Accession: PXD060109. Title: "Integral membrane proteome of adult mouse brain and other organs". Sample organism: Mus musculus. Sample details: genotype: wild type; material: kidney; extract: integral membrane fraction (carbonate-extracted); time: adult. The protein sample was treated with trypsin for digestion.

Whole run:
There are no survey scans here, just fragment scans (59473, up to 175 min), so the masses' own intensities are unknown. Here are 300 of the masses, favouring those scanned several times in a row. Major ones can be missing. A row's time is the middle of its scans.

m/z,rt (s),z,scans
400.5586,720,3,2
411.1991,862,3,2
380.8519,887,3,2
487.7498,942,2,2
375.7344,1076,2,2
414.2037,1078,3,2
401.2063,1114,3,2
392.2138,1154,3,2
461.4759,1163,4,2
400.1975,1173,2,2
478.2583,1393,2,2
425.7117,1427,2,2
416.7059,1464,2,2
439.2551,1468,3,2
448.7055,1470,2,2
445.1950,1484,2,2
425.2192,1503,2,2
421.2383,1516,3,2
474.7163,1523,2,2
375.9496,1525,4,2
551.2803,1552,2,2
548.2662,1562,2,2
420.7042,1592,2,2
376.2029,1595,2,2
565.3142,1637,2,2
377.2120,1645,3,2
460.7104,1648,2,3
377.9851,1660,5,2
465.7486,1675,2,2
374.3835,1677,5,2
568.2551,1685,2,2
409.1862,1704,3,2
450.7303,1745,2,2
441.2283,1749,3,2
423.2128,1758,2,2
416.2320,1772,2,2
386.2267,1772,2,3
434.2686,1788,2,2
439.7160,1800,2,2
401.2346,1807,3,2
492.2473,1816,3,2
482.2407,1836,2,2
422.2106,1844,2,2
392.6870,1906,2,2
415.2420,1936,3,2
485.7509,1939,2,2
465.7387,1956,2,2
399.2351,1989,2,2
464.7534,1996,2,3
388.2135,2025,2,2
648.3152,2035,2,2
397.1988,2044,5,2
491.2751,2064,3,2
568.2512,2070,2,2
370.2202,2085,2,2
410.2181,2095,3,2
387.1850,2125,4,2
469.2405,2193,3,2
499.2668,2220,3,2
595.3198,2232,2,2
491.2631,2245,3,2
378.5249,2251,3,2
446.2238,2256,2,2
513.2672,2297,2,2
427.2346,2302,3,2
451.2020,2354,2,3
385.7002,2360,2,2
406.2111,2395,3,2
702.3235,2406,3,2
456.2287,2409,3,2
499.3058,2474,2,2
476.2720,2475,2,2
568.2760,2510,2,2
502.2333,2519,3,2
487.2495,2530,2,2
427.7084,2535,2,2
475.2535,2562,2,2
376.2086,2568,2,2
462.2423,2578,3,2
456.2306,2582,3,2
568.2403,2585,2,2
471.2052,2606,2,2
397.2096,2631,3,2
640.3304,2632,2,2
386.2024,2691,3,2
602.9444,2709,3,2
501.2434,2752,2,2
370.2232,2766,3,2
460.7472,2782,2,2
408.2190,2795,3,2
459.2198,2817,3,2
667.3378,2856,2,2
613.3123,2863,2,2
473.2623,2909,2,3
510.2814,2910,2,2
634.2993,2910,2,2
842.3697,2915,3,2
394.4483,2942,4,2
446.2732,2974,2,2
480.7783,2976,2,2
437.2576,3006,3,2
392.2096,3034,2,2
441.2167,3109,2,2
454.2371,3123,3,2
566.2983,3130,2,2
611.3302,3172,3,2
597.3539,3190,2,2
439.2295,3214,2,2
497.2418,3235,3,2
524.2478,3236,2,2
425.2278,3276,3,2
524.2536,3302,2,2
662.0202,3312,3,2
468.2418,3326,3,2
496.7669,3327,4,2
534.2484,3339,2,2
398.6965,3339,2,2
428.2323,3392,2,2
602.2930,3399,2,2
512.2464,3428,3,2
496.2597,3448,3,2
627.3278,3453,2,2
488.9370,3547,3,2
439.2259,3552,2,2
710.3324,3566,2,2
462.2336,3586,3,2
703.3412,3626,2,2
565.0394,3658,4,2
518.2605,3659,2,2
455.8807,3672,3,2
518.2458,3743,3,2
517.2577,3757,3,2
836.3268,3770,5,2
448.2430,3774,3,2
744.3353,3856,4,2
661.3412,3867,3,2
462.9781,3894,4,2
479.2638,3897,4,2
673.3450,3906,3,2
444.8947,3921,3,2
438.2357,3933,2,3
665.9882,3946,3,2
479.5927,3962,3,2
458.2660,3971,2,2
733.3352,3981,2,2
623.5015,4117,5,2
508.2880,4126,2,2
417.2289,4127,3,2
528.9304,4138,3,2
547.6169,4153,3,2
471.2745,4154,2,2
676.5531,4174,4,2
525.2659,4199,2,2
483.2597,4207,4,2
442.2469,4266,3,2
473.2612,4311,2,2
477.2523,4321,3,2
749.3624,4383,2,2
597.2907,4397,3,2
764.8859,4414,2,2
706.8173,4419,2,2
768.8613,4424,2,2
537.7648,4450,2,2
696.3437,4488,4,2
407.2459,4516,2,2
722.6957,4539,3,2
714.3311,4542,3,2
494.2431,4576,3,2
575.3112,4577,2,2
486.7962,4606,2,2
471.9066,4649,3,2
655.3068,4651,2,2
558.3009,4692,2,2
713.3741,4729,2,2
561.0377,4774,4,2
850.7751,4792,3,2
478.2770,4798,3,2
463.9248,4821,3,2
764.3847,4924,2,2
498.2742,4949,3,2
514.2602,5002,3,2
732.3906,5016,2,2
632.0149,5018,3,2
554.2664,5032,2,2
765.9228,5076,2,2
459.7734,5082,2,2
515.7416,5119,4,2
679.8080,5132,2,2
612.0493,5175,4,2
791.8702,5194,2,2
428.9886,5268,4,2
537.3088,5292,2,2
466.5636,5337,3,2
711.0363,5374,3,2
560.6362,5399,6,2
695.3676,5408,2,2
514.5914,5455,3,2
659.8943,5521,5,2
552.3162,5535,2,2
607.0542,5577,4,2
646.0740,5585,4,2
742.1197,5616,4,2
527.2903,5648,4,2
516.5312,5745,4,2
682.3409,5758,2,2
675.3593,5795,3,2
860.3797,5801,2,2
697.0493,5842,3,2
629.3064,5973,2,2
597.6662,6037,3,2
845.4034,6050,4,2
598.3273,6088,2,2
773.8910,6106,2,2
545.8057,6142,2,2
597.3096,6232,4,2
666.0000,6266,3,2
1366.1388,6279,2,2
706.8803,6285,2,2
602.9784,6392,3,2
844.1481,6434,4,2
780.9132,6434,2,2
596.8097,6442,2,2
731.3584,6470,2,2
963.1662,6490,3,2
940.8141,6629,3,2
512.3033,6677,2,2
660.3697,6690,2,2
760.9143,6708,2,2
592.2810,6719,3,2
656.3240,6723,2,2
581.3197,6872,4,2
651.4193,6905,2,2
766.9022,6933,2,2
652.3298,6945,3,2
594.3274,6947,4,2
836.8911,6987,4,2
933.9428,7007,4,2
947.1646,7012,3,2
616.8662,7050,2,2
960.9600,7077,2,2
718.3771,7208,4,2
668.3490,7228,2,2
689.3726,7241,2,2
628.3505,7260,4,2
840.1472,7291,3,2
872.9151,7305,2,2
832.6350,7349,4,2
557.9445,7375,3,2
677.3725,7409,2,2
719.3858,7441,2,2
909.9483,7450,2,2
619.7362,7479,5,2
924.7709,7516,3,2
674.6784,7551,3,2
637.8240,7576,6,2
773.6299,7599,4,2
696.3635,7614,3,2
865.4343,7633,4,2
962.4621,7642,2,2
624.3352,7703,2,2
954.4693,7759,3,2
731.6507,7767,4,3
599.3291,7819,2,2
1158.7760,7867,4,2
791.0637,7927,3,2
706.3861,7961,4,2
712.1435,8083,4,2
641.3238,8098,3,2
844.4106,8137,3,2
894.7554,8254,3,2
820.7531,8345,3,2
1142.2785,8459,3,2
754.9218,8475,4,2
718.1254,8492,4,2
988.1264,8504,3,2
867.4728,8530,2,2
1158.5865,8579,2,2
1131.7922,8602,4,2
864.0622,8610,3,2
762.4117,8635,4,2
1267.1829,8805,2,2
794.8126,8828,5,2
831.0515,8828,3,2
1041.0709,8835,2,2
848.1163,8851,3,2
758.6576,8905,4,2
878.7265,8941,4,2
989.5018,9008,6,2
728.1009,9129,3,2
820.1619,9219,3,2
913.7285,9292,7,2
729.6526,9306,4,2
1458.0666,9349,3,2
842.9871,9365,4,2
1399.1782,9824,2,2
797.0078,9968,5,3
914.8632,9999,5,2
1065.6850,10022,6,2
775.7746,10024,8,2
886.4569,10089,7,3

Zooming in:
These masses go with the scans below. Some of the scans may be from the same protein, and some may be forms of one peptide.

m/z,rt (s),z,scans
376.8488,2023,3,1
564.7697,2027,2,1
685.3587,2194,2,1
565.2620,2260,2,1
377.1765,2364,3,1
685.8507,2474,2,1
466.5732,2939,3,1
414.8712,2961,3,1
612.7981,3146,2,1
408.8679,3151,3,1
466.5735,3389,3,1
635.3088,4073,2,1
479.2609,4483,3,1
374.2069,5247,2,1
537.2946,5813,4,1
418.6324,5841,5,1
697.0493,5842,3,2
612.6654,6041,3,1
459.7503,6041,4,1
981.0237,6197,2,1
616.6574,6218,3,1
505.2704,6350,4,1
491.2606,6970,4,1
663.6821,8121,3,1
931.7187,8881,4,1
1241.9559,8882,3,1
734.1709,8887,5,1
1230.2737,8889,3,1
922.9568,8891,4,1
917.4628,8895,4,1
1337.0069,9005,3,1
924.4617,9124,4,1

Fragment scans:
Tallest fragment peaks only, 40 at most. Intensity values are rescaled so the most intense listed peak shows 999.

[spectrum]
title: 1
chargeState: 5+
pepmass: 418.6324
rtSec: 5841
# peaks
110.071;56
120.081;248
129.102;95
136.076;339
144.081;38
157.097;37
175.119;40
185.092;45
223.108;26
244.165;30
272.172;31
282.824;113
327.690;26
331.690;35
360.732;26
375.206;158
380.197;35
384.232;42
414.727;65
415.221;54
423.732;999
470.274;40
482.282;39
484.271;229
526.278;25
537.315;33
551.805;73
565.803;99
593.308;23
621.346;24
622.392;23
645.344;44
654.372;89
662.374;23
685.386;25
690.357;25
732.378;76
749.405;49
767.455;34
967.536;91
Fragment assignments: 175.119 is y1, 272.172 is y2, 662.374 is y5, 331.690 is y5 2+, 749.405 is y6, 375.206 is y6 2+, 423.732 is y7 2+, 282.824 is y7 3+, 654.372 is b5, 327.690 is b5 2+, 767.455 is b6, 384.232 is b6 2+, 967.536 is b8, 484.271 is b8 2+, 565.803 is b9 2+, 482.282 is y4-NH3, 645.344 is y5-NH3, 732.378 is y6-NH3, 414.727 is y7-H2O 2+, 157.097 is int. PS-CO, 185.092 is int. PS, 526.278 is int. LFQH, 110.071 is H immonium, 120.081 is F immonium, 136.076 is Y immonium
Rank 1: KLFQHIAEYLPSYARPR
Confidence in the match: 0.99
Alternative assignments: none in contention
Source protein: Long-chain fatty acid transport protein 2 (Slc27a2, O35488)

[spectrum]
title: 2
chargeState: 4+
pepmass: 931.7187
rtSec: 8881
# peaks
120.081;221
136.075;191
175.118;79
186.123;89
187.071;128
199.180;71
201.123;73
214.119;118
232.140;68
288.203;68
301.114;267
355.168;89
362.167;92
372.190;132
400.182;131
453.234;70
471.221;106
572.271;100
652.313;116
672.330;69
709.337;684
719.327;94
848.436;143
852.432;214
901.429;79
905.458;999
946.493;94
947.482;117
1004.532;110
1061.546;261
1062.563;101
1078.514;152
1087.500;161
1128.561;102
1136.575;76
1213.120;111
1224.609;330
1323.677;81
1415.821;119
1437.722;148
Fragment assignments: 175.118 is y1, 232.140 is y2, 709.337 is y6, 355.168 is y6 2+, 905.458 is y8, 453.234 is y8 2+, 1004.532 is y9, 1061.546 is y10, 1224.609 is y11, 1323.677 is y12, 1437.722 is y13, 947.482 is y17 2+, 1078.514 is y19 2+, 1213.120 is y22 2+, 187.071 is b2, 301.114 is b3, 400.182 is b4, 471.221 is b5, 572.271 is b6, 901.429 is b9, 1087.500 is b11, 372.190 is a4, 186.123 is int. NV-CO, 214.119 is int. NV, 120.081 is F immonium, 136.075 is Y immonium
Rank 1: GENVATTEVADIVGLVDFVEEVNVYGVPVPGH[Carbamidomethyl]EGR
Confidence in the match: 0.60
Alternative assignments: GENVATTEVADIVGLVDFVEEVNVYGVPVPGHE[Carbamidomethyl]GR (0.10)
The site of the modification is ambiguous.
Source protein: Long-chain fatty acid transport protein 2 (Slc27a2, O35488), if the peptide is right

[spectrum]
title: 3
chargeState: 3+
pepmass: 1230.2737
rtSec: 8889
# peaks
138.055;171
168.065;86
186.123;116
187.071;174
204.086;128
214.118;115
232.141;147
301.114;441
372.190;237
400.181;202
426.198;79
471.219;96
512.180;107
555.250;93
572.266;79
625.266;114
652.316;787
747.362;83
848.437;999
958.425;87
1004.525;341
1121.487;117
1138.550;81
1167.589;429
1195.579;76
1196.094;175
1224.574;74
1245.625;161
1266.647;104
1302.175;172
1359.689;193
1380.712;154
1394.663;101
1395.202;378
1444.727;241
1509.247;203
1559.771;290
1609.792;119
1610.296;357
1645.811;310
Fragment assignments: 232.141 is y2, 652.316 is y6, 848.437 is y8, 1004.525 is y10, 1167.589 is y11, 1266.647 is y12, 1380.712 is y13, 1195.579 is y22 2+, 1609.792 is y30 2+, 187.071 is b2, 301.114 is b3, 400.181 is b4, 471.219 is b5, 572.266 is b6, 372.190 is a4, 186.123 is int. NV-CO, 214.118 is int. NV, 1610.296 is y30 2+ M+1
Rank 1: GENVATTEVADIVGLVDFVEEVNVYGVPVPGHEGR, carrying a sodium ion in place of a proton (+21.982 Da) at an undetermined site
Confidence in the match: 0.40
Alternative assignments: none in contention
Source protein: Long-chain fatty acid transport protein 2 (Slc27a2, O35488), if the peptide is right

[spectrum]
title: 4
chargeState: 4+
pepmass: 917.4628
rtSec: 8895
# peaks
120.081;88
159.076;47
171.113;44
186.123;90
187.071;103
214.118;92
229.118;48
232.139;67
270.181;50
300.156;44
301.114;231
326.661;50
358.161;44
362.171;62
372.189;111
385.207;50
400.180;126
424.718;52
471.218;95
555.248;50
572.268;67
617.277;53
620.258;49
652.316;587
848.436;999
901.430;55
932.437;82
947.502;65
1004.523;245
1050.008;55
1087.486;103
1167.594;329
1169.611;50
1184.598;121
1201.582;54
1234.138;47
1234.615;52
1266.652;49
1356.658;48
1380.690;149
Fragment assignments: 232.139 is y2, 652.316 is y6, 326.661 is y6 2+, 848.436 is y8, 424.718 is y8 2+, 947.502 is y9, 1004.523 is y10, 1167.594 is y11, 1266.652 is y12, 1380.690 is y13, 1050.008 is y19 2+, 1184.598 is y22 2+, 1234.138 is y23 2+, 187.071 is b2, 301.114 is b3, 400.180 is b4, 471.218 is b5, 572.268 is b6, 901.430 is b9, 1087.486 is b11, 1356.658 is b14, 555.248 is b6-NH3, 159.076 is a2, 372.189 is a4, 171.113 is int. VA, 186.123 is int. NV-CO, 214.118 is int. NV, 229.118 is int. EV, 270.181 is int. IVG, 300.156 is int. EVA, 358.161 is int. VEE, 362.171 is int. VDF, 385.207 is int. DIVG, 120.081 is F immonium
Rank 1: GENVATTEVADIVGLVDFVEEVNVYGVPVPGHEGR
Confidence in the match: 0.99
Alternative assignments: none in contention
Source protein: Long-chain fatty acid transport protein 2 (Slc27a2, O35488)

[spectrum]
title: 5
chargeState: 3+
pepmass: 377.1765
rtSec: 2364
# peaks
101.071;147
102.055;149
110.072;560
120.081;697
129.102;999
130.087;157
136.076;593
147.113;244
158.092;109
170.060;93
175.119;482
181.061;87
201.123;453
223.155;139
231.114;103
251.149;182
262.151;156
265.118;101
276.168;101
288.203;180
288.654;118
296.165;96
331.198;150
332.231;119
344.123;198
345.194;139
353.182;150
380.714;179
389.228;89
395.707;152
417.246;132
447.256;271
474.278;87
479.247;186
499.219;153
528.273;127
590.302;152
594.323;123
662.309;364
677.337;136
Fragment assignments: 147.113 is y1, 332.231 is y3, 447.256 is y4, 594.323 is y5, 129.102 is y1-H2O, 130.087 is y1-NH3, 353.182 is y6-H2O 2+, 102.055 is a1, 120.081 is F immonium, 136.076 is Y immonium
Rank 1: ENYEFN[Deamidated]GKK
Confidence in the match: 0.99
Alternative assignments: none in contention
Source protein: Long-chain fatty acid transport protein 2 (Slc27a2, O35488)

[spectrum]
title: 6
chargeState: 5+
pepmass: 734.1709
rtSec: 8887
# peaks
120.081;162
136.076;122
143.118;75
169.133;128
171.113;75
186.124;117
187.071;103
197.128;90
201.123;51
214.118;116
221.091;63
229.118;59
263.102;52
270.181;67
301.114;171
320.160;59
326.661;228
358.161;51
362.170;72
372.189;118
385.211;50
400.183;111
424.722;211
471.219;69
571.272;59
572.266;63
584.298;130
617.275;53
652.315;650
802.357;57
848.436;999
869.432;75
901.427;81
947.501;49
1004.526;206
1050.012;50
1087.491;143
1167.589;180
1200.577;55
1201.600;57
Same neutral mass as scan 4, in a different charge state and at about the same time. Shared peaks include scan 4's y6, y6 2+, y8, y8 2+, y9, y10, y11 and y19 2+.
Fragment assignments: 652.315 is y6, 326.661 is y6 2+, 848.436 is y8, 424.722 is y8 2+, 947.501 is y9, 1004.526 is y10, 1167.589 is y11, 584.298 is y11 2+, 869.432 is y16 2+, 1050.012 is y19 2+, 187.071 is b2, 301.114 is b3, 400.183 is b4, 471.219 is b5, 572.266 is b6, 802.357 is b8, 901.427 is b9, 1087.491 is b11, 1200.577 is b12, 372.189 is a4, 143.118 is int. VA-CO, 169.133 is int. VP-CO, 171.113 is int. VA, 186.124 is int. NV-CO, 197.128 is int. VP, 201.123 is int. EV-CO, 214.118 is int. NV, 221.091 is int. YG, 229.118 is int. EV, 263.102 is int. DF, 270.181 is int. IVG, 320.160 is int. VYG, 358.161 is int. VEE, 362.170 is int. VDF, 385.211 is int. DIVG, 120.081 is F immonium, 136.076 is Y immonium
Rank 1: GENVATTEVADIVGLVDFVEEVNVYGVPVPGHEGR
Confidence in the match: 0.90
Alternative assignments: none in contention
Source protein: Long-chain fatty acid transport protein 2 (Slc27a2, O35488)

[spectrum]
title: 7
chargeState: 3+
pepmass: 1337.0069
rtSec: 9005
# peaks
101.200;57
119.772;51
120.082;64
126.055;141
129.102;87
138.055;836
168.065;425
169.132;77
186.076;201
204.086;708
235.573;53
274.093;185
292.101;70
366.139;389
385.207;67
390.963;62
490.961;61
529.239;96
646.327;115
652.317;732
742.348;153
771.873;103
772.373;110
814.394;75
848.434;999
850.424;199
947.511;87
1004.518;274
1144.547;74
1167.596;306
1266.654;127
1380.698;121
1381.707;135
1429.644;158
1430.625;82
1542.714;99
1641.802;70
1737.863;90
Fragment assignments: 652.317 is y6, 848.434 is y8, 947.511 is y9, 1004.518 is y10, 1167.596 is y11, 1266.654 is y12, 1380.698 is y13, 1737.863 is y16, 529.239 is b4, 742.348 is b6, 1144.547 is b10, 1429.644 is b13, 1542.714 is b14, 771.873 is b14 2+, 1641.802 is b15, 385.207 is int. DIVG, 120.082 is F immonium, 772.373 is b14 2+ M+1, 1381.707 is y13 M+1
Rank 1: [Formyl]-WKGENVATTEVADIVGLVDFVEEVNVYGVPVPGHEGR
Confidence in the match: 0.35
Alternative assignments: none in contention
Source protein: Long-chain fatty acid transport protein 2 (Slc27a2, O35488), if the peptide is right

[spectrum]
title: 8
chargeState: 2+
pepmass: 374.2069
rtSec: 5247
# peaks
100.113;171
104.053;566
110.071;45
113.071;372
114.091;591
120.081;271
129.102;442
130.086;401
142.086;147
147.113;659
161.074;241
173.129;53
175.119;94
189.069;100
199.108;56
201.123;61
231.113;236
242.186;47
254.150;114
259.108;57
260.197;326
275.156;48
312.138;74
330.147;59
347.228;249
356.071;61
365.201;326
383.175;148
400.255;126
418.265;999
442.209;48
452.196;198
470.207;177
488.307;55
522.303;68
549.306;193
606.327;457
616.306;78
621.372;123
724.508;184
Fragment assignments: 147.113 is y1, 260.197 is y2, 347.228 is y3, 418.265 is y4, 549.306 is y5, 275.156 is y5 2+, 606.327 is y6, 142.086 is b1, 199.108 is b2, 330.147 is b3, 129.102 is y1-H2O, 130.086 is y1-NH3, 242.186 is y2-H2O, 400.255 is y4-H2O, 201.123 is y4-NH3 2+, 312.138 is b3-H2O, 383.175 is b4-H2O, 470.207 is b5-H2O, 114.091 is a1, 365.201 is precursor-H2O 2+, 161.074 is int. GM-CO, 189.069 is int. GM, 104.053 is M immonium
Rank 1: [Formyl]-IGMASLK
Confidence in the match: 0.90
Alternative assignments: none in contention
Source protein: Long-chain fatty acid transport protein 2 (Slc27a2, O35488)

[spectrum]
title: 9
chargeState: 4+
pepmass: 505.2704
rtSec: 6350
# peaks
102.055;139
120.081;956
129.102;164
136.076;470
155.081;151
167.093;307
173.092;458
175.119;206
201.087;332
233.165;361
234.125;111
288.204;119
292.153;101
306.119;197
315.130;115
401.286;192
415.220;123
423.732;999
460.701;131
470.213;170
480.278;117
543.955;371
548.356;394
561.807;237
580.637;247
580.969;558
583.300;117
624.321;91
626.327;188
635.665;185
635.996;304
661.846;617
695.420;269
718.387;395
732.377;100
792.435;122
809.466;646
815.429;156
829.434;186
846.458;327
Relative to scan 1, the neutral mass is about 71.07 Da lighter. Recurring here: that scan's y1 and y7 2+. Shifted by that mass, divided by the ion's charge: scan 1's b5 to 583.300 (b4 here), b5 2+ to 292.153 (b4 2+ here).
Fragment assignments: 175.119 is y1, 846.458 is y7, 423.732 is y7 2+, 480.278 is y8 2+, 561.807 is y9 2+, 626.327 is y10 2+, 661.846 is y11 2+, 718.387 is y12 2+, 815.429 is y13 2+, 543.955 is y13 3+, 635.665 is y15 3+, 583.300 is b4, 292.153 is b4 2+, 732.377 is y6-NH3, 829.434 is y7-NH3, 415.220 is y7-NH3 2+, 233.165 is a2, 173.092 is int. AE-CO, 201.087 is int. AE, 470.213 is int. FQH[Carbamidomethyl], 102.055 is E immonium, 120.081 is F immonium, 136.076 is Y immonium, 635.996 is y15 3+ M+1
Rank 1: LFQH[Carbamidomethyl]IAEYLPSYARPR
Confidence in the match: 0.80
Alternative assignments: [Carbamidomethyl]-LFQHIAEYLPSYARPR (0.05)
The site of the modification is ambiguous.
Source protein: Long-chain fatty acid transport protein 2 (Slc27a2, O35488)

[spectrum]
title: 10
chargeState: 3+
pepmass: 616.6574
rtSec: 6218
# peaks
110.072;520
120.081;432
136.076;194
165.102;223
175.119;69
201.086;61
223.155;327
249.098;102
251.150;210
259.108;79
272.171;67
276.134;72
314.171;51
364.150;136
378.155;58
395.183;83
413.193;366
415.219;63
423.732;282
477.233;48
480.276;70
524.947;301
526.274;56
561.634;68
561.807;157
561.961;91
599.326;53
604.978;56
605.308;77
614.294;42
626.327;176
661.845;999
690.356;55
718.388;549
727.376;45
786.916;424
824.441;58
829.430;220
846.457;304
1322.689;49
Against scan 1, this peptide measures about 241.18 Da lighter. Shared peaks include scan 1's y1, y2 and y7 2+. Shifted by that mass: scan 1's b5 to 413.193 (b3 here), b6 to 526.274 (b4 here).
Fragment assignments: 175.119 is y1, 272.171 is y2, 846.457 is y7, 423.732 is y7 2+, 480.276 is y8 2+, 561.807 is y9 2+, 626.327 is y10 2+, 1322.689 is y11, 661.845 is y11 2+, 718.388 is y12 2+, 786.916 is y13 2+, 524.947 is y13 3+, 276.134 is b2, 413.193 is b3, 526.274 is b4, 829.430 is y7-NH3, 415.219 is y7-NH3 2+, 259.108 is b2-NH3, 395.183 is b3-H2O, 201.086 is int. AE, 223.155 is int. HI-CO, 251.150 is int. HI, 314.171 is int. IAE, 364.150 is int. AEY, 477.233 is int. IAEY, 110.072 is H immonium, 120.081 is F immonium, 136.076 is Y immonium
Rank 1: FQHIAEYLPSYARPR
Confidence in the match: 0.99
Alternative assignments: none in contention
Source protein: Long-chain fatty acid transport protein 2 (Slc27a2, O35488)

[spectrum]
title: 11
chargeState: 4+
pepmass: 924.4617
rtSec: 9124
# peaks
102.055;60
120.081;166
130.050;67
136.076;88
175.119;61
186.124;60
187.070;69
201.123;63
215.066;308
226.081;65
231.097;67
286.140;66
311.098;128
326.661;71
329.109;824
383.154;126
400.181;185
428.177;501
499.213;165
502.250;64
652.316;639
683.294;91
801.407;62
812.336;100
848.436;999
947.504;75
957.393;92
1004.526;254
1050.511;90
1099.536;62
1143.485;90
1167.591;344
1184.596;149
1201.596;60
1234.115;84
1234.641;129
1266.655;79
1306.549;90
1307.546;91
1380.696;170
Fragment assignments: 175.119 is y1, 652.316 is y6, 326.661 is y6 2+, 848.436 is y8, 947.504 is y9, 1004.526 is y10, 1167.591 is y11, 1266.655 is y12, 1380.696 is y13, 1099.536 is y20 2+, 1184.596 is y22 2+, 215.066 is b2, 329.109 is b3, 428.177 is b4, 499.213 is b5, 311.098 is b3-H2O, 683.294 is b7-H2O, 812.336 is b8-H2O, 187.070 is a2, 400.181 is a4, 231.097 is int. TE, 286.140 is int. VAD, 102.055 is E immonium, 120.081 is F immonium, 136.076 is Y immonium
Rank 1: [Formyl]-GENVATTEVADIVGLVDFVEEVNVYGVPVPGHEGR
Confidence in the match: 0.40
Alternative assignments: none in contention
Source protein: Long-chain fatty acid transport protein 2 (Slc27a2, O35488), if the peptide is right

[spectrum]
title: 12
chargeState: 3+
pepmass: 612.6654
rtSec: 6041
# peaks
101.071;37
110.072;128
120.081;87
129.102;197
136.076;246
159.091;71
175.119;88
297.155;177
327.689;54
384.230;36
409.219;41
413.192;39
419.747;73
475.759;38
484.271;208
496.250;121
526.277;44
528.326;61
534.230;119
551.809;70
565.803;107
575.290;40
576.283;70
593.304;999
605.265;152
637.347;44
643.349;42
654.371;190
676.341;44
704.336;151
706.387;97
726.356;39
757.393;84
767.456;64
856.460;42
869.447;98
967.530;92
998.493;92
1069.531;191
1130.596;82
Compared with scan 1, the neutral mass is about 253.15 Da lighter. The peaks in common include that scan's b5, b5 2+, b6, b6 2+, b8, b8 2+, b9 2+ and y1. Shifted by that mass, divided by the ion's charge: that scan's y5 to 409.219 (y3 here), y6 to 496.250 (y4 here), y7 2+ to 297.155 (y5 2+ here).
Fragment assignments: 175.119 is y1, 409.219 is y3, 496.250 is y4, 593.304 is y5, 297.155 is y5 2+, 706.387 is y6, 869.447 is y7, 998.493 is y8, 1069.531 is y9, 654.371 is b5, 327.689 is b5 2+, 767.456 is b6, 384.230 is b6 2+, 419.747 is b7 2+, 967.530 is b8, 484.271 is b8 2+, 1130.596 is b9, 565.803 is b9 2+, 575.290 is y5-H2O, 637.347 is b5-NH3, 475.759 is b8-NH3 2+, 413.192 is int. FQH, 526.277 is int. LFQH, 101.071 is Q immonium, 110.072 is H immonium, 120.081 is F immonium, 136.076 is Y immonium
Rank 1: KLFQHIAEYLPSYAR
Confidence in the match: 0.99
Alternative assignments: none in contention
Source protein: Long-chain fatty acid transport protein 2 (Slc27a2, O35488)

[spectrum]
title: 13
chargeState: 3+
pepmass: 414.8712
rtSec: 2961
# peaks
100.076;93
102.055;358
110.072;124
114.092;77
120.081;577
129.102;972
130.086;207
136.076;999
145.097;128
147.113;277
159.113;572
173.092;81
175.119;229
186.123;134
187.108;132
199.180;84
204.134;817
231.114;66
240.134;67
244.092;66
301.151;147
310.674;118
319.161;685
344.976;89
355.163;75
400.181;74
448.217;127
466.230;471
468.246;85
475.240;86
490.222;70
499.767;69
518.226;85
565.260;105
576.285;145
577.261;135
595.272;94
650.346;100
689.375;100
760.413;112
Fragment assignments: 147.113 is y1, 204.134 is y2, 319.161 is y3, 466.230 is y4, 595.272 is y5, 565.260 is y9 2+, 129.102 is y1-H2O, 130.086 is y1-NH3, 186.123 is y2-H2O, 187.108 is y2-NH3, 301.151 is y3-H2O, 448.217 is y4-H2O, 577.261 is y5-H2O, 468.246 is b4-NH3, 244.092 is int. EN, 102.055 is E immonium, 120.081 is F immonium, 136.076 is Y immonium
Rank 1: IKENYEFN[Deamidated]GK
Confidence in the match: 0.99
Alternative assignments: none in contention
Source protein: Long-chain fatty acid transport protein 2 (Slc27a2, O35488)

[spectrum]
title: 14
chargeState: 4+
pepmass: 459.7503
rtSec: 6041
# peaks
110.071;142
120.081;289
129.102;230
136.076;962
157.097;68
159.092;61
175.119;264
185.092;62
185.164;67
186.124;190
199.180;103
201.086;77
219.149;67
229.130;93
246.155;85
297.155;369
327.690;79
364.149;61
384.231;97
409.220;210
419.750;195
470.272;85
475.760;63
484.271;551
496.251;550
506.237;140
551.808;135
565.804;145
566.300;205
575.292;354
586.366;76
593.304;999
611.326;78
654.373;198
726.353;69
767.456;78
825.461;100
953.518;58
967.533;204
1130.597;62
Same neutral mass as scan 12, in a different charge state and at about the same time. Shared peaks include scan 12's b8 2+, b9, b9 2+, y1, y3, y4, y5 and y5 2+.
Fragment assignments: 175.119 is y1, 246.155 is y2, 409.220 is y3, 496.251 is y4, 593.304 is y5, 297.155 is y5 2+, 654.373 is b5, 327.690 is b5 2+, 767.456 is b6, 384.231 is b6 2+, 419.750 is b7 2+, 967.533 is b8, 484.271 is b8 2+, 1130.597 is b9, 565.804 is b9 2+, 229.130 is y2-NH3, 575.292 is y5-H2O, 186.124 is b3-H2O 2+, 475.760 is b8-NH3 2+, 157.097 is int. PS-CO, 185.092 is int. PS, 201.086 is int. AE, 364.149 is int. AEY, 110.071 is H immonium, 120.081 is F immonium, 136.076 is Y immonium
Rank 1: KLFQHIAEYLPSYAR
Confidence in the match: 0.99
Alternative assignments: none in contention
Source protein: Long-chain fatty acid transport protein 2 (Slc27a2, O35488)

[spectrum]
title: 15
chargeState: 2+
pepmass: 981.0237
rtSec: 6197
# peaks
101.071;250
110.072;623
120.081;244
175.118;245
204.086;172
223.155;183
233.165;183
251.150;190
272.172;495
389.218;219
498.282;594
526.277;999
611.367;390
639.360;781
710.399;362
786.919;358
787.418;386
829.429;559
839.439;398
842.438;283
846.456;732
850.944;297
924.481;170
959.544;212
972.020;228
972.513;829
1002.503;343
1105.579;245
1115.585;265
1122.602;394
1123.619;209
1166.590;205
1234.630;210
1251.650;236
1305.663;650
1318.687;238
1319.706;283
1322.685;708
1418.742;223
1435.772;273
Against scan 10, the neutral mass is about 113.08 Da heavier. Shared peaks include that scan's y1, y2, y7, y11 and y13 2+. Moved by the same mass: scan 10's b2 to 389.218 (b3 here), b3 to 526.277 (b4 here), b4 to 639.360 (b5 here).
Fragment assignments: 175.118 is y1, 272.172 is y2, 846.456 is y7, 959.544 is y8, 1122.602 is y9, 1251.650 is y10, 1322.685 is y11, 1435.772 is y12, 786.919 is y13 2+, 850.944 is y14 2+, 924.481 is y15 2+, 389.218 is b3, 526.277 is b4, 639.360 is b5, 710.399 is b6, 839.439 is b7, 1002.503 is b8, 1115.585 is b9, 829.429 is y7-NH3, 1105.579 is y9-NH3, 1234.630 is y10-NH3, 1305.663 is y11-NH3, 1418.742 is y12-NH3, 842.438 is y14-NH3 2+, 233.165 is a2, 498.282 is a4, 611.367 is a5, 972.020 is precursor-H2O 2+, 972.513 is precursor-NH3 2+, 223.155 is int. HI-CO, 251.150 is int. HI, 101.071 is Q immonium, 110.072 is H immonium, 120.081 is F immonium, 787.418 is y13 2+ M+1
Rank 1: LFQHIAEYLPSYARPR
Confidence in the match: 0.99
Alternative assignments: none in contention
Source protein: Long-chain fatty acid transport protein 2 (Slc27a2, O35488)

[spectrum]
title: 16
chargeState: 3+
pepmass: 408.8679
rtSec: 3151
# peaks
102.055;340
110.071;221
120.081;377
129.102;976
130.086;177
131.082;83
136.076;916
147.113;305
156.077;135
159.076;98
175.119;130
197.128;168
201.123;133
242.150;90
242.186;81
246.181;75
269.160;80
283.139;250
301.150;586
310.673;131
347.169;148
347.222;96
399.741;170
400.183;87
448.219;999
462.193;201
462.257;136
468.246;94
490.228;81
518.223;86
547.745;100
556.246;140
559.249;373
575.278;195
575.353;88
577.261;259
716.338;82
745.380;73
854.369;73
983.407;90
Compared with scan 13, the neutral mass is about 18.01 Da lighter. Recurring here: that scan's y1. Shifted by that mass: scan 13's y3 to 301.150, y4 to 448.219, y5 to 577.261.
Fragment assignments: 147.113 is y1, 301.150 is y3, 448.219 is y4, 577.261 is y5, 854.369 is y7, 983.407 is y8, 242.186 is b2, 129.102 is y1-H2O, 130.086 is y1-NH3, 283.139 is y3-H2O, 559.249 is y5-H2O, 547.745 is y9-NH3 2+, 468.246 is b4-NH3, 102.055 is E immonium, 120.081 is F immonium, 136.076 is Y immonium
Rank 1: IKENYEFN[Ammonia-loss]GK
Confidence in the match: 0.75
Alternative assignments: none in contention
Source protein: Long-chain fatty acid transport protein 2 (Slc27a2, O35488), if the peptide is right

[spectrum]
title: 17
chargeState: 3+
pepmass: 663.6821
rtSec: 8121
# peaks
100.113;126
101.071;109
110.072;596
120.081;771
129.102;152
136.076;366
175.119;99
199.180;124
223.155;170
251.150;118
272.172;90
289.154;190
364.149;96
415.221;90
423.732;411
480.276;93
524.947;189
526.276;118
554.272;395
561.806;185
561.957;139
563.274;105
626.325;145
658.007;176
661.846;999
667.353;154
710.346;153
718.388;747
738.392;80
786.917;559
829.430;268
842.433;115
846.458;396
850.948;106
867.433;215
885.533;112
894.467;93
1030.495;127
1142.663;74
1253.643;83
Relative to scan 15, this peptide measures about 27.99 Da heavier. Recurring here: that scan's y1, y2, y7, y13 2+ and y14 2+. Shifted by that mass: that scan's b4 to 554.272, b5 to 667.353, b6 to 738.392, b7 to 867.433, b8 to 1030.495.
Fragment assignments: 175.119 is y1, 272.172 is y2, 846.458 is y7, 423.732 is y7 2+, 480.276 is y8 2+, 561.806 is y9 2+, 626.325 is y10 2+, 661.846 is y11 2+, 718.388 is y12 2+, 786.917 is y13 2+, 524.947 is y13 3+, 850.948 is y14 2+, 289.154 is b2, 554.272 is b4, 667.353 is b5, 738.392 is b6, 867.433 is b7, 1030.495 is b8, 829.430 is y7-NH3, 415.221 is y7-NH3 2+, 842.433 is y14-NH3 2+, 526.276 is a4, 658.007 is precursor-NH3 3+, 223.155 is int. HI-CO, 251.150 is int. HI, 364.149 is int. AEY, 101.071 is Q immonium, 110.072 is H immonium, 120.081 is F immonium, 136.076 is Y immonium
Rank 1: [Formyl]-LFQHIAEYLPSYARPR
Confidence in the match: 0.85
Alternative assignments: none in contention
Source protein: Long-chain fatty acid transport protein 2 (Slc27a2, O35488)

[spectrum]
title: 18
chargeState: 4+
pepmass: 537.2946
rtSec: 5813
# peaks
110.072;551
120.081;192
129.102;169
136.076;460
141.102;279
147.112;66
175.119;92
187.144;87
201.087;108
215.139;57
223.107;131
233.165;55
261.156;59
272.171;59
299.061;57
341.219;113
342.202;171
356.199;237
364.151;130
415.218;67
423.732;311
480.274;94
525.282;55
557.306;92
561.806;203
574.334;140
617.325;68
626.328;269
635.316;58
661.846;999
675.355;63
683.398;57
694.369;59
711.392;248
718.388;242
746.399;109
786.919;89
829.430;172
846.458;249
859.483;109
Fragment assignments: 175.119 is y1, 272.171 is y2, 846.458 is y7, 423.732 is y7 2+, 480.274 is y8 2+, 561.806 is y9 2+, 626.328 is y10 2+, 661.846 is y11 2+, 718.388 is y12 2+, 786.919 is y13 2+, 574.334 is b4, 711.392 is b5, 356.199 is b5 2+, 829.430 is y7-NH3, 415.218 is y7-NH3 2+, 617.325 is y10-H2O 2+, 141.102 is b2-H2O 2+, 557.306 is b4-NH3, 694.369 is b5-NH3, 683.398 is a5, 201.087 is int. AE, 364.151 is int. AEY, 110.072 is H immonium, 120.081 is F immonium, 136.076 is Y immonium
Rank 1: [Carbamidomethyl]-KLFQHIAEYLPSYARPR
Confidence in the match: 0.40
Alternative assignments: K[Carbamidomethyl]LFQHIAEYLPSYARPR (0.15)
The site of the modification is ambiguous.
Source protein: Long-chain fatty acid transport protein 2 (Slc27a2, O35488), if the peptide is right

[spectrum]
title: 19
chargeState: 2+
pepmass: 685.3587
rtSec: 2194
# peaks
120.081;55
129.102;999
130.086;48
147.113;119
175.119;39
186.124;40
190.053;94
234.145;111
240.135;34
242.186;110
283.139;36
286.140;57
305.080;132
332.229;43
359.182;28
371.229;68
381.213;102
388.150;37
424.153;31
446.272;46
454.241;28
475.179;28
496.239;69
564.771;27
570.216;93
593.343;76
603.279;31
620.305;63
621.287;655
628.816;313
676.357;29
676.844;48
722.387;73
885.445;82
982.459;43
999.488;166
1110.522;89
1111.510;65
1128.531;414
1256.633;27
Compared with scan 13, the neutral mass is about 127.11 Da heavier. The peaks in common include that scan's y1. Shifted by that mass, divided by the ion's charge: that scan's y3 to 446.272 (y4 here), y4 to 593.343 (y5 here), y5 to 722.387 (y6 here), y9 2+ to 628.816 (y10 2+ here).
Fragment assignments: 147.113 is y1, 332.229 is y3, 446.272 is y4, 593.343 is y5, 722.387 is y6, 885.445 is y7, 999.488 is y8, 1128.531 is y9, 564.771 is y9 2+, 1256.633 is y10, 628.816 is y10 2+, 242.186 is b2, 371.229 is b3, 129.102 is y1-H2O, 130.086 is y1-NH3, 982.459 is y8-NH3, 1110.522 is y9-H2O, 1111.510 is y9-NH3, 620.305 is y10-NH3 2+, 676.357 is precursor-H2O 2+, 676.844 is precursor-NH3 2+, 186.124 is int. GK, 120.081 is F immonium
Rank 1: IKENYEFNGKK
Confidence in the match: 0.99
Alternative assignments: none in contention
Source protein: Long-chain fatty acid transport protein 2 (Slc27a2, O35488)

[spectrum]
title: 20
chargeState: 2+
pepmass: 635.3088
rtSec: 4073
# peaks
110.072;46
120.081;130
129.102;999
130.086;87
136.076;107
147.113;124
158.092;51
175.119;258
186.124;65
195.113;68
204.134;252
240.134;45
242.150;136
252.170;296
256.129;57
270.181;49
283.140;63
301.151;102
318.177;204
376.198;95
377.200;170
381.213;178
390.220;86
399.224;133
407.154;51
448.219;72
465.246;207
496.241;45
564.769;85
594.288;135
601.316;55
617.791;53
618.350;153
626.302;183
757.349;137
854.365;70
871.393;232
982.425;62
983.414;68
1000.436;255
Fragment assignments: 147.113 is y1, 204.134 is y2, 318.177 is y3, 465.246 is y4, 594.288 is y5, 757.349 is y6, 871.393 is y7, 1000.436 is y8, 564.769 is y9 2+, 270.181 is b2, 399.224 is b3, 129.102 is y1-H2O, 130.086 is y1-NH3, 186.124 is y2-H2O, 301.151 is y3-NH3, 448.219 is y4-NH3, 854.365 is y7-NH3, 982.425 is y8-H2O, 983.414 is y8-NH3, 252.170 is b2-H2O, 381.213 is b3-H2O, 496.241 is b4-NH3, 626.302 is precursor-H2O 2+, 407.154 is int. ENY, 120.081 is F immonium, 136.076 is Y immonium
Rank 1: [Formyl]-IKENYEFNGK
Confidence in the match: 0.90
Alternative assignments: none in contention
Source protein: Long-chain fatty acid transport protein 2 (Slc27a2, O35488)

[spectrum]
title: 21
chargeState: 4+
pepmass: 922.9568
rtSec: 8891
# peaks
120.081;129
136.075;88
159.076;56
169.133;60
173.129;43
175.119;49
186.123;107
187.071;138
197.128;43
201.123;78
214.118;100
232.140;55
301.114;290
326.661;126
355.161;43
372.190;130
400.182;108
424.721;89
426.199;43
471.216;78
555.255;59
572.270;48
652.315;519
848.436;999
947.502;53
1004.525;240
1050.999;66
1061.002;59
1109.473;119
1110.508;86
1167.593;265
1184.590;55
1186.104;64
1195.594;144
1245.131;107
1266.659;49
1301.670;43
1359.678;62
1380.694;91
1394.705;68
Fragment assignments: none made
Rank 1: no reliable match

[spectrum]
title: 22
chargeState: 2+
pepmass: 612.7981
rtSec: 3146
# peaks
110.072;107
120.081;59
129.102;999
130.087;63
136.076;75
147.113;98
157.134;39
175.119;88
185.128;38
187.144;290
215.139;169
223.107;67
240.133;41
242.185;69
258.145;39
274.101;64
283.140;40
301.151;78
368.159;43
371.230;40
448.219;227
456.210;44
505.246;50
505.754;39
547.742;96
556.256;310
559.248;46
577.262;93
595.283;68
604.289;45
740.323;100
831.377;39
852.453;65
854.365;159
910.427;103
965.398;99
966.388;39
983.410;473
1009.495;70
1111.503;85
Compared with scan 13, the neutral mass is about 18.01 Da lighter. Shared peaks include that scan's y1. Shifted by that mass, divided by the ion's charge: that scan's y3 to 301.151, y4 to 448.219, y5 to 577.262, y9 2+ to 556.256.
Fragment assignments: 147.113 is y1, 301.151 is y3, 448.219 is y4, 577.262 is y5, 740.323 is y6, 854.365 is y7, 983.410 is y8, 1111.503 is y9, 556.256 is y9 2+, 242.185 is b2, 371.230 is b3, 129.102 is y1-H2O, 130.087 is y1-NH3, 283.140 is y3-H2O, 559.248 is y5-H2O, 965.398 is y8-H2O, 966.388 is y8-NH3, 547.742 is y9-NH3 2+, 604.289 is precursor-NH3 2+, 240.133 is int. KE-H2O, 258.145 is int. KE, 120.081 is F immonium, 136.076 is Y immonium
Rank 1: IKENYEFN[Ammonia-loss]GK
Confidence in the match: 0.75
Alternative assignments: none in contention
Source protein: Long-chain fatty acid transport protein 2 (Slc27a2, O35488), if the peptide is right

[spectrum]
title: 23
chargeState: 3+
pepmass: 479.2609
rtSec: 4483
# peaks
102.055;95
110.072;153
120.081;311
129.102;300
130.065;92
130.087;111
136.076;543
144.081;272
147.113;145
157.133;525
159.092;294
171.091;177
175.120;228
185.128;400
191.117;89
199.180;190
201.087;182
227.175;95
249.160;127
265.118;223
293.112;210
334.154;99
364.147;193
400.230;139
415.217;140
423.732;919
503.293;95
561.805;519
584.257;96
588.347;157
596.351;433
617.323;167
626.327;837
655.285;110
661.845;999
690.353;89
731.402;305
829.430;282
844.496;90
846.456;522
Compared with scan 10, the neutral mass is about 412.19 Da lighter. The peaks in common include that scan's y1, y7, y7 2+, y9 2+, y10 2+ and y11 2+.
Fragment assignments: 175.120 is y1, 846.456 is y7, 423.732 is y7 2+, 561.805 is y9 2+, 626.327 is y10 2+, 661.845 is y11 2+, 185.128 is b2, 829.430 is y7-NH3, 415.217 is y7-NH3 2+, 617.323 is y10-H2O 2+, 157.133 is a2, 201.087 is int. AE, 265.118 is int. EY-CO, 293.112 is int. EY, 364.147 is int. AEY, 102.055 is E immonium, 136.076 is Y immonium
Rank 1: IAEYLPSYARPR
Confidence in the match: 0.90
Alternative assignments: none in contention
Source protein: Long-chain fatty acid transport protein 2 (Slc27a2, O35488)

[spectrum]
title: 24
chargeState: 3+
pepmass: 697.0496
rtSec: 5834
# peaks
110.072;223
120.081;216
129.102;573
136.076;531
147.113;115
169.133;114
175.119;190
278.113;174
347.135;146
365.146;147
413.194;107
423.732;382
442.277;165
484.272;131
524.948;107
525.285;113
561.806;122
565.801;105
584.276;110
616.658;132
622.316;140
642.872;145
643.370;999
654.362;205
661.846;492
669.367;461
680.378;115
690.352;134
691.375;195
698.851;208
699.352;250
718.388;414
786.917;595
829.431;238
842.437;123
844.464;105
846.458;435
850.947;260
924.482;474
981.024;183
Same neutral mass as scan 1, at another charge and at about the same time. Recurring here: that scan's b8 2+, b9 2+, y1 and y7 2+.
Fragment assignments: 175.119 is y1, 846.458 is y7, 423.732 is y7 2+, 561.806 is y9 2+, 661.846 is y11 2+, 718.388 is y12 2+, 786.917 is y13 2+, 850.947 is y14 2+, 924.482 is y15 2+, 616.658 is y15 3+, 981.024 is y16 2+, 484.272 is b8 2+, 565.801 is b9 2+, 829.431 is y7-NH3, 842.437 is y14-NH3 2+, 691.375 is precursor-NH3 3+, 413.194 is int. FQH, 110.072 is H immonium, 120.081 is F immonium, 136.076 is Y immonium
Rank 1: KLFQHIAEYLPSYARPR
Confidence in the match: 0.99
Alternative assignments: none in contention
Source protein: Long-chain fatty acid transport protein 2 (Slc27a2, O35488)

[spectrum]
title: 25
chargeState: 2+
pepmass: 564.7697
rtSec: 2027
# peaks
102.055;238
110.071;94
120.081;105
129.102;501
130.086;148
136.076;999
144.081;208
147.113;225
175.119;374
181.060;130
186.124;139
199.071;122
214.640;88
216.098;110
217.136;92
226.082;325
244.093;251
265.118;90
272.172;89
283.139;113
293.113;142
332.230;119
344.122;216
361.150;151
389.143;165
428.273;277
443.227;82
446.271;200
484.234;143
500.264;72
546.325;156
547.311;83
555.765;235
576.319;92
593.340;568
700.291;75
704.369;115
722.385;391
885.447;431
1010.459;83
Compared with scan 5, the neutral mass is about 0.98 Da lighter. The peaks in common include scan 5's y1 and y3. Moved by the same mass: that scan's y4 to 446.271, y5 to 593.340.
Fragment assignments: 147.113 is y1, 332.230 is y3, 446.271 is y4, 593.340 is y5, 722.385 is y6, 885.447 is y7, 443.227 is y7 2+, 244.093 is b2, 129.102 is y1-H2O, 130.086 is y1-NH3, 576.319 is y5-NH3, 704.369 is y6-H2O, 226.082 is b2-H2O, 389.143 is b3-H2O, 102.055 is a1, 216.098 is a2, 555.765 is precursor-H2O 2+, 186.124 is int. GK, 265.118 is int. YE-CO, 293.113 is int. YE, 120.081 is F immonium, 136.076 is Y immonium
Rank 1: ENYEFNGKK
Confidence in the match: 0.99
Alternative assignments: none in contention
Source protein: Long-chain fatty acid transport protein 2 (Slc27a2, O35488)

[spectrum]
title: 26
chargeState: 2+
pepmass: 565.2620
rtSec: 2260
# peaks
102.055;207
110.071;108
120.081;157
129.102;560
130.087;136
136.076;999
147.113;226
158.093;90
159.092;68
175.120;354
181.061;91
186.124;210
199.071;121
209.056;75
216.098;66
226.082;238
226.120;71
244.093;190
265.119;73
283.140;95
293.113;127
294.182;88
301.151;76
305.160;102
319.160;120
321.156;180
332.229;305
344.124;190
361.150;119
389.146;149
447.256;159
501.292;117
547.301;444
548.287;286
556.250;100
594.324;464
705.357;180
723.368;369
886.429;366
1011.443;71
Same neutral mass as scan 5, in a different charge state, but 2 min earlier. The peaks in common include scan 5's y1, y3, y4 and y5.
Fragment assignments: 147.113 is y1, 332.229 is y3, 447.256 is y4, 594.324 is y5, 723.368 is y6, 886.429 is y7, 244.093 is b2, 129.102 is y1-H2O, 130.087 is y1-NH3, 705.357 is y6-H2O, 226.082 is b2-H2O, 389.146 is b3-H2O, 102.055 is a1, 216.098 is a2, 186.124 is int. GK, 265.119 is int. YE-CO, 293.113 is int. YE, 301.151 is int. N[Deamidated]GK, 120.081 is F immonium, 136.076 is Y immonium
Rank 1: ENYEFN[Deamidated]GKK
Confidence in the match: 0.99
Alternative assignments: none in contention
Source protein: Long-chain fatty acid transport protein 2 (Slc27a2, O35488)

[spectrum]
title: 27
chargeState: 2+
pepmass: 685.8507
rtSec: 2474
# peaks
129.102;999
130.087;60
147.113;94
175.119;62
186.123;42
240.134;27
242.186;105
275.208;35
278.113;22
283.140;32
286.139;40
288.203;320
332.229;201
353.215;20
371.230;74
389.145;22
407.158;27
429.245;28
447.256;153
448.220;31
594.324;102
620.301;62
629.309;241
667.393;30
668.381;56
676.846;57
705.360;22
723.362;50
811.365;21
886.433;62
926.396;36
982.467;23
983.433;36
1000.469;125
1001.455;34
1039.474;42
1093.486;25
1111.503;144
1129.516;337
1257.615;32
Compared with scan 19, the neutral mass is about 0.98 Da heavier. The peaks in common include scan 19's b2, b3, y1 and y3. Moved by the same mass: that scan's y4 to 447.256, y5 to 594.324, y6 to 723.362, y7 to 886.433, y8 to 1000.469.
Fragment assignments: 147.113 is y1, 275.208 is y2, 332.229 is y3, 447.256 is y4, 594.324 is y5, 723.362 is y6, 886.433 is y7, 1000.469 is y8, 1129.516 is y9, 1257.615 is y10, 629.309 is y10 2+, 242.186 is b2, 371.230 is b3, 1039.474 is b8, 129.102 is y1-H2O, 130.087 is y1-NH3, 429.245 is y4-H2O, 705.360 is y6-H2O, 982.467 is y8-H2O, 1111.503 is y9-H2O, 620.301 is y10-H2O 2+, 353.215 is b3-H2O, 676.846 is precursor-H2O 2+, 186.123 is int. GK, 278.113 is int. NY, 389.145 is int. ENY-H2O, 407.158 is int. ENY, 448.220 is int. FN[Deamidated]GK
Rank 1: IKENYEFN[Deamidated]GKK
Confidence in the match: 0.99
Alternative assignments: none in contention
Source protein: Long-chain fatty acid transport protein 2 (Slc27a2, O35488)

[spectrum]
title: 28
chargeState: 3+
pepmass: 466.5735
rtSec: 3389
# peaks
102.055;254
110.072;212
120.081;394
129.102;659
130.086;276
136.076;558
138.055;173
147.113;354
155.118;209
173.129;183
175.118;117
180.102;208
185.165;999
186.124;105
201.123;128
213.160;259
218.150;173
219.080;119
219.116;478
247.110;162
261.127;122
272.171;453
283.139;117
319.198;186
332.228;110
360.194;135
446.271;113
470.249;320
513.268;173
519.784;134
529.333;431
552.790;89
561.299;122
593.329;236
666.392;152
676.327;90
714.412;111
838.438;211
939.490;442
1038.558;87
Compared with scan 19, the neutral mass is about 28.00 Da heavier. Shared peaks include scan 19's y1, y3 and y4.
Fragment assignments: 147.113 is y1, 332.228 is y3, 446.271 is y4, 513.268 is b4, 676.327 is b5, 129.102 is y1-H2O, 130.086 is y1-NH3, 102.055 is E immonium, 120.081 is F immonium, 136.076 is Y immonium
Rank 1: [Formyl]-IKENYEFNGKK
Confidence in the match: 0.70
Alternative assignments: none in contention
Source protein: Long-chain fatty acid transport protein 2 (Slc27a2, O35488), if the peptide is right

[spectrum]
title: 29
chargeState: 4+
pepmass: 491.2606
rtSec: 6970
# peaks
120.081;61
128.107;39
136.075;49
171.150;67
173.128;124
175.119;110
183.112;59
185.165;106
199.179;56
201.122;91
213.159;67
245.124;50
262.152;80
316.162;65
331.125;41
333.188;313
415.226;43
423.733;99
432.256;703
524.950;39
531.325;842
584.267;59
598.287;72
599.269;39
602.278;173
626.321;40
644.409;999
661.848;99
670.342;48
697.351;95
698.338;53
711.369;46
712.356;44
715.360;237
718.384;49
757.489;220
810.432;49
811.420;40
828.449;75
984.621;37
Compared with scan 17, the neutral mass is about 27.01 Da lighter. Shared peaks include scan 17's y1, y7 2+, y10 2+, y11 2+, y12 2+ and y13 3+. Shifted by that mass: scan 17's b6 to 711.369.
Fragment assignments: 175.119 is y1, 423.733 is y7 2+, 626.321 is y10 2+, 661.848 is y11 2+, 718.384 is y12 2+, 524.950 is y13 3+, 711.369 is b6, 828.449 is y7-H2O, 415.226 is y7-NH3 2+, 120.081 is F immonium, 136.075 is Y immonium
Rank 1: LFQ[Deamidated]HIAEYLPSYARPR
Confidence in the match: 0.75
Alternative assignments: none in contention
Source protein: Long-chain fatty acid transport protein 2 (Slc27a2, O35488), if the peptide is right

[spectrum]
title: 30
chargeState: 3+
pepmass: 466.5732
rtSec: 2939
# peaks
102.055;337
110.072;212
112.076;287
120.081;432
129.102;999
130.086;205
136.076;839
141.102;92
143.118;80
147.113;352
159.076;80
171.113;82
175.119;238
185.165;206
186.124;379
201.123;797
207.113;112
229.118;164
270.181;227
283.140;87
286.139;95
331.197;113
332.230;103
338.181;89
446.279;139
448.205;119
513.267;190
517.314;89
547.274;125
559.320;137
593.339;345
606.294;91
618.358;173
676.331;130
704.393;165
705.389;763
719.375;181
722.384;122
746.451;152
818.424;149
Compared with scan 19, the neutral mass is about 27.99 Da heavier. The peaks in common include that scan's y1, y3, y5 and y6. Moved by the same mass: scan 19's b2 to 270.181.
Fragment assignments: 147.113 is y1, 332.230 is y3, 593.339 is y5, 722.384 is y6, 270.181 is b2, 513.267 is b4, 676.331 is b5, 129.102 is y1-H2O, 130.086 is y1-NH3, 102.055 is E immonium, 120.081 is F immonium, 136.076 is Y immonium
Rank 1: [Formyl]-IKENYEFNGKK
Confidence in the match: 0.90
Alternative assignments: none in contention
Source protein: Long-chain fatty acid transport protein 2 (Slc27a2, O35488)

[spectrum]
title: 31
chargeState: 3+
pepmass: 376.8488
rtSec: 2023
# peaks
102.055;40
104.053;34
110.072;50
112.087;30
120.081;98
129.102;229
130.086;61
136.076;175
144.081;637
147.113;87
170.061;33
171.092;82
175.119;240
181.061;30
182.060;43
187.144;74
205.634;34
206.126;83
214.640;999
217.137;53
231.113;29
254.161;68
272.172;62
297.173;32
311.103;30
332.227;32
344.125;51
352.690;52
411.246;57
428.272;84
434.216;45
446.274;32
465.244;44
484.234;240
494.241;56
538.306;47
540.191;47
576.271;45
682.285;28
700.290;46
The same neutral mass as scan 25, in a different charge state and at about the same time. Recurring here: that scan's y1, y3 and y4.
Fragment assignments: 147.113 is y1, 332.227 is y3, 446.274 is y4, 297.173 is y5 2+, 129.102 is y1-H2O, 130.086 is y1-NH3, 352.690 is y6-H2O 2+, 434.216 is y7-H2O 2+, 102.055 is a1, 120.081 is F immonium, 136.076 is Y immonium
Rank 1: ENYEFNGKK
Confidence in the match: 0.99
Alternative assignments: none in contention
Source protein: Long-chain fatty acid transport protein 2 (Slc27a2, O35488)

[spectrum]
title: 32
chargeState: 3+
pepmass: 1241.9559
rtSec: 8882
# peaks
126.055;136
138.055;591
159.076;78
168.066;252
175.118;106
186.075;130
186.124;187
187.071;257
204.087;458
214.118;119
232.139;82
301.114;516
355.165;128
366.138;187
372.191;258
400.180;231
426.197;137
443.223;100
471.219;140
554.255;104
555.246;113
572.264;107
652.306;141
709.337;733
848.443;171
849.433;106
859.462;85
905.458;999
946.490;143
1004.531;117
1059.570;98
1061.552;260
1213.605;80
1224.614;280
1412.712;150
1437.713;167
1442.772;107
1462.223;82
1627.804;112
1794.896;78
Fragment assignments: 175.118 is y1, 232.139 is y2, 709.337 is y6, 905.458 is y8, 1004.531 is y9, 1061.552 is y10, 1224.614 is y11, 1437.713 is y13, 1794.896 is y16, 187.071 is b2, 301.114 is b3, 400.180 is b4, 471.219 is b5, 572.264 is b6, 554.255 is b6-H2O, 555.246 is b6-NH3, 159.076 is a2, 443.223 is a5, 186.124 is int. NV-CO, 214.118 is int. NV
Rank 1: GENVATTEVADIVGLVDFVEEVNVYGVPVPGH[Carbamidomethyl]EGR
Confidence in the match: 0.30
Alternative assignments: GENVATTEVADIVGLVDFVEEVNVYGVPVPGHE[Carbamidomethyl]GR (0.05)
The site of the modification is ambiguous.
Source protein: Long-chain fatty acid transport protein 2 (Slc27a2, O35488), if the peptide is right

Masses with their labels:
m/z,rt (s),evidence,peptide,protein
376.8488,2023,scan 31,ENYEFNGKK,Slc27a2
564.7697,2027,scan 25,ENYEFNGKK,Slc27a2
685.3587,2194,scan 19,IKENYEFNGKK,Slc27a2
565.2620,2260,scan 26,ENYEFN[Deamidated]GKK,Slc27a2
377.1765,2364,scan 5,ENYEFN[Deamidated]GKK,Slc27a2
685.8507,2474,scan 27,IKENYEFN[Deamidated]GKK,Slc27a2
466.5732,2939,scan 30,[Formyl]-IKENYEFNGKK,Slc27a2
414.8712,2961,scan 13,IKENYEFN[Deamidated]GK,Slc27a2
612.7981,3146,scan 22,IKENYEFN[Ammonia-loss]GK (uncertain),"Slc27a2, if the peptide is right"
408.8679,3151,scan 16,IKENYEFN[Ammonia-loss]GK (uncertain),"Slc27a2, if the peptide is right"
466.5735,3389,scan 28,[Formyl]-IKENYEFNGKK (uncertain),"Slc27a2, if the peptide is right"
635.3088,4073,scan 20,[Formyl]-IKENYEFNGK,Slc27a2
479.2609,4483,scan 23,IAEYLPSYARPR,Slc27a2
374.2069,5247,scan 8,[Formyl]-IGMASLK,Slc27a2
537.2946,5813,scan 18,[Carbamidomethyl]-KLFQHIAEYLPSYARPR (only a guess),"Slc27a2, if the peptide is right"
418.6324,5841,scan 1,KLFQHIAEYLPSYARPR,Slc27a2
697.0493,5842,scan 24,KLFQHIAEYLPSYARPR,Slc27a2
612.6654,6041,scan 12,KLFQHIAEYLPSYAR,Slc27a2
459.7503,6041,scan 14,KLFQHIAEYLPSYAR,Slc27a2
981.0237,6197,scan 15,LFQHIAEYLPSYARPR,Slc27a2
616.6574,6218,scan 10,FQHIAEYLPSYARPR,Slc27a2
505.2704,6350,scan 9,LFQH[Carbamidomethyl]IAEYLPSYARPR (site uncertain),Slc27a2
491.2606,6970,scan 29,LFQ[Deamidated]HIAEYLPSYARPR (uncertain),"Slc27a2, if the peptide is right"
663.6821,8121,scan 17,[Formyl]-LFQHIAEYLPSYARPR,Slc27a2
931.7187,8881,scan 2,GENVATTEVADIVGLVDFVEEVNVYGVPVPGH[Carbamidomethyl]EGR (uncertain),"Slc27a2, if the peptide is right"
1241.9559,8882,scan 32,GENVATTEVADIVGLVDFVEEVNVYGVPVPGH[Carbamidomethyl]EGR (only a guess),"Slc27a2, if the peptide is right"
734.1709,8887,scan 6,GENVATTEVADIVGLVDFVEEVNVYGVPVPGHEGR,Slc27a2
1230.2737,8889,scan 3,GENVATTEVADIVGLVDFVEEVNVYGVPVPGHEGR with a sodium ion in place of a proton (+21.982 Da); the site is not settled (only a guess),"Slc27a2, if the peptide is right"
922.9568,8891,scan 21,unlabelled,-
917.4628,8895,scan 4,GENVATTEVADIVGLVDFVEEVNVYGVPVPGHEGR,Slc27a2
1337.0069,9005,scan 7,[Formyl]-WKGENVATTEVADIVGLVDFVEEVNVYGVPVPGHEGR (only a guess),"Slc27a2, if the peptide is right"
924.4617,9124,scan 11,[Formyl]-GENVATTEVADIVGLVDFVEEVNVYGVPVPGHEGR (only a guess),"Slc27a2, if the peptide is right"

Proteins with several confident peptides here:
- Scans 1, 4, 5, 6, 8, 9, 10, 12, 13, 14, 15, 17, 19, 20, 23, 24, 25, 26, 27, 30 and 31: 10 peptides of Long-chain fatty acid transport protein 2 (Slc27a2, O35488). These scans cover residues 489-557 of its 620 residues. Scans 2, 3, 7, 11, 16, 18, 22, 28, 29 and 32 may belong here too.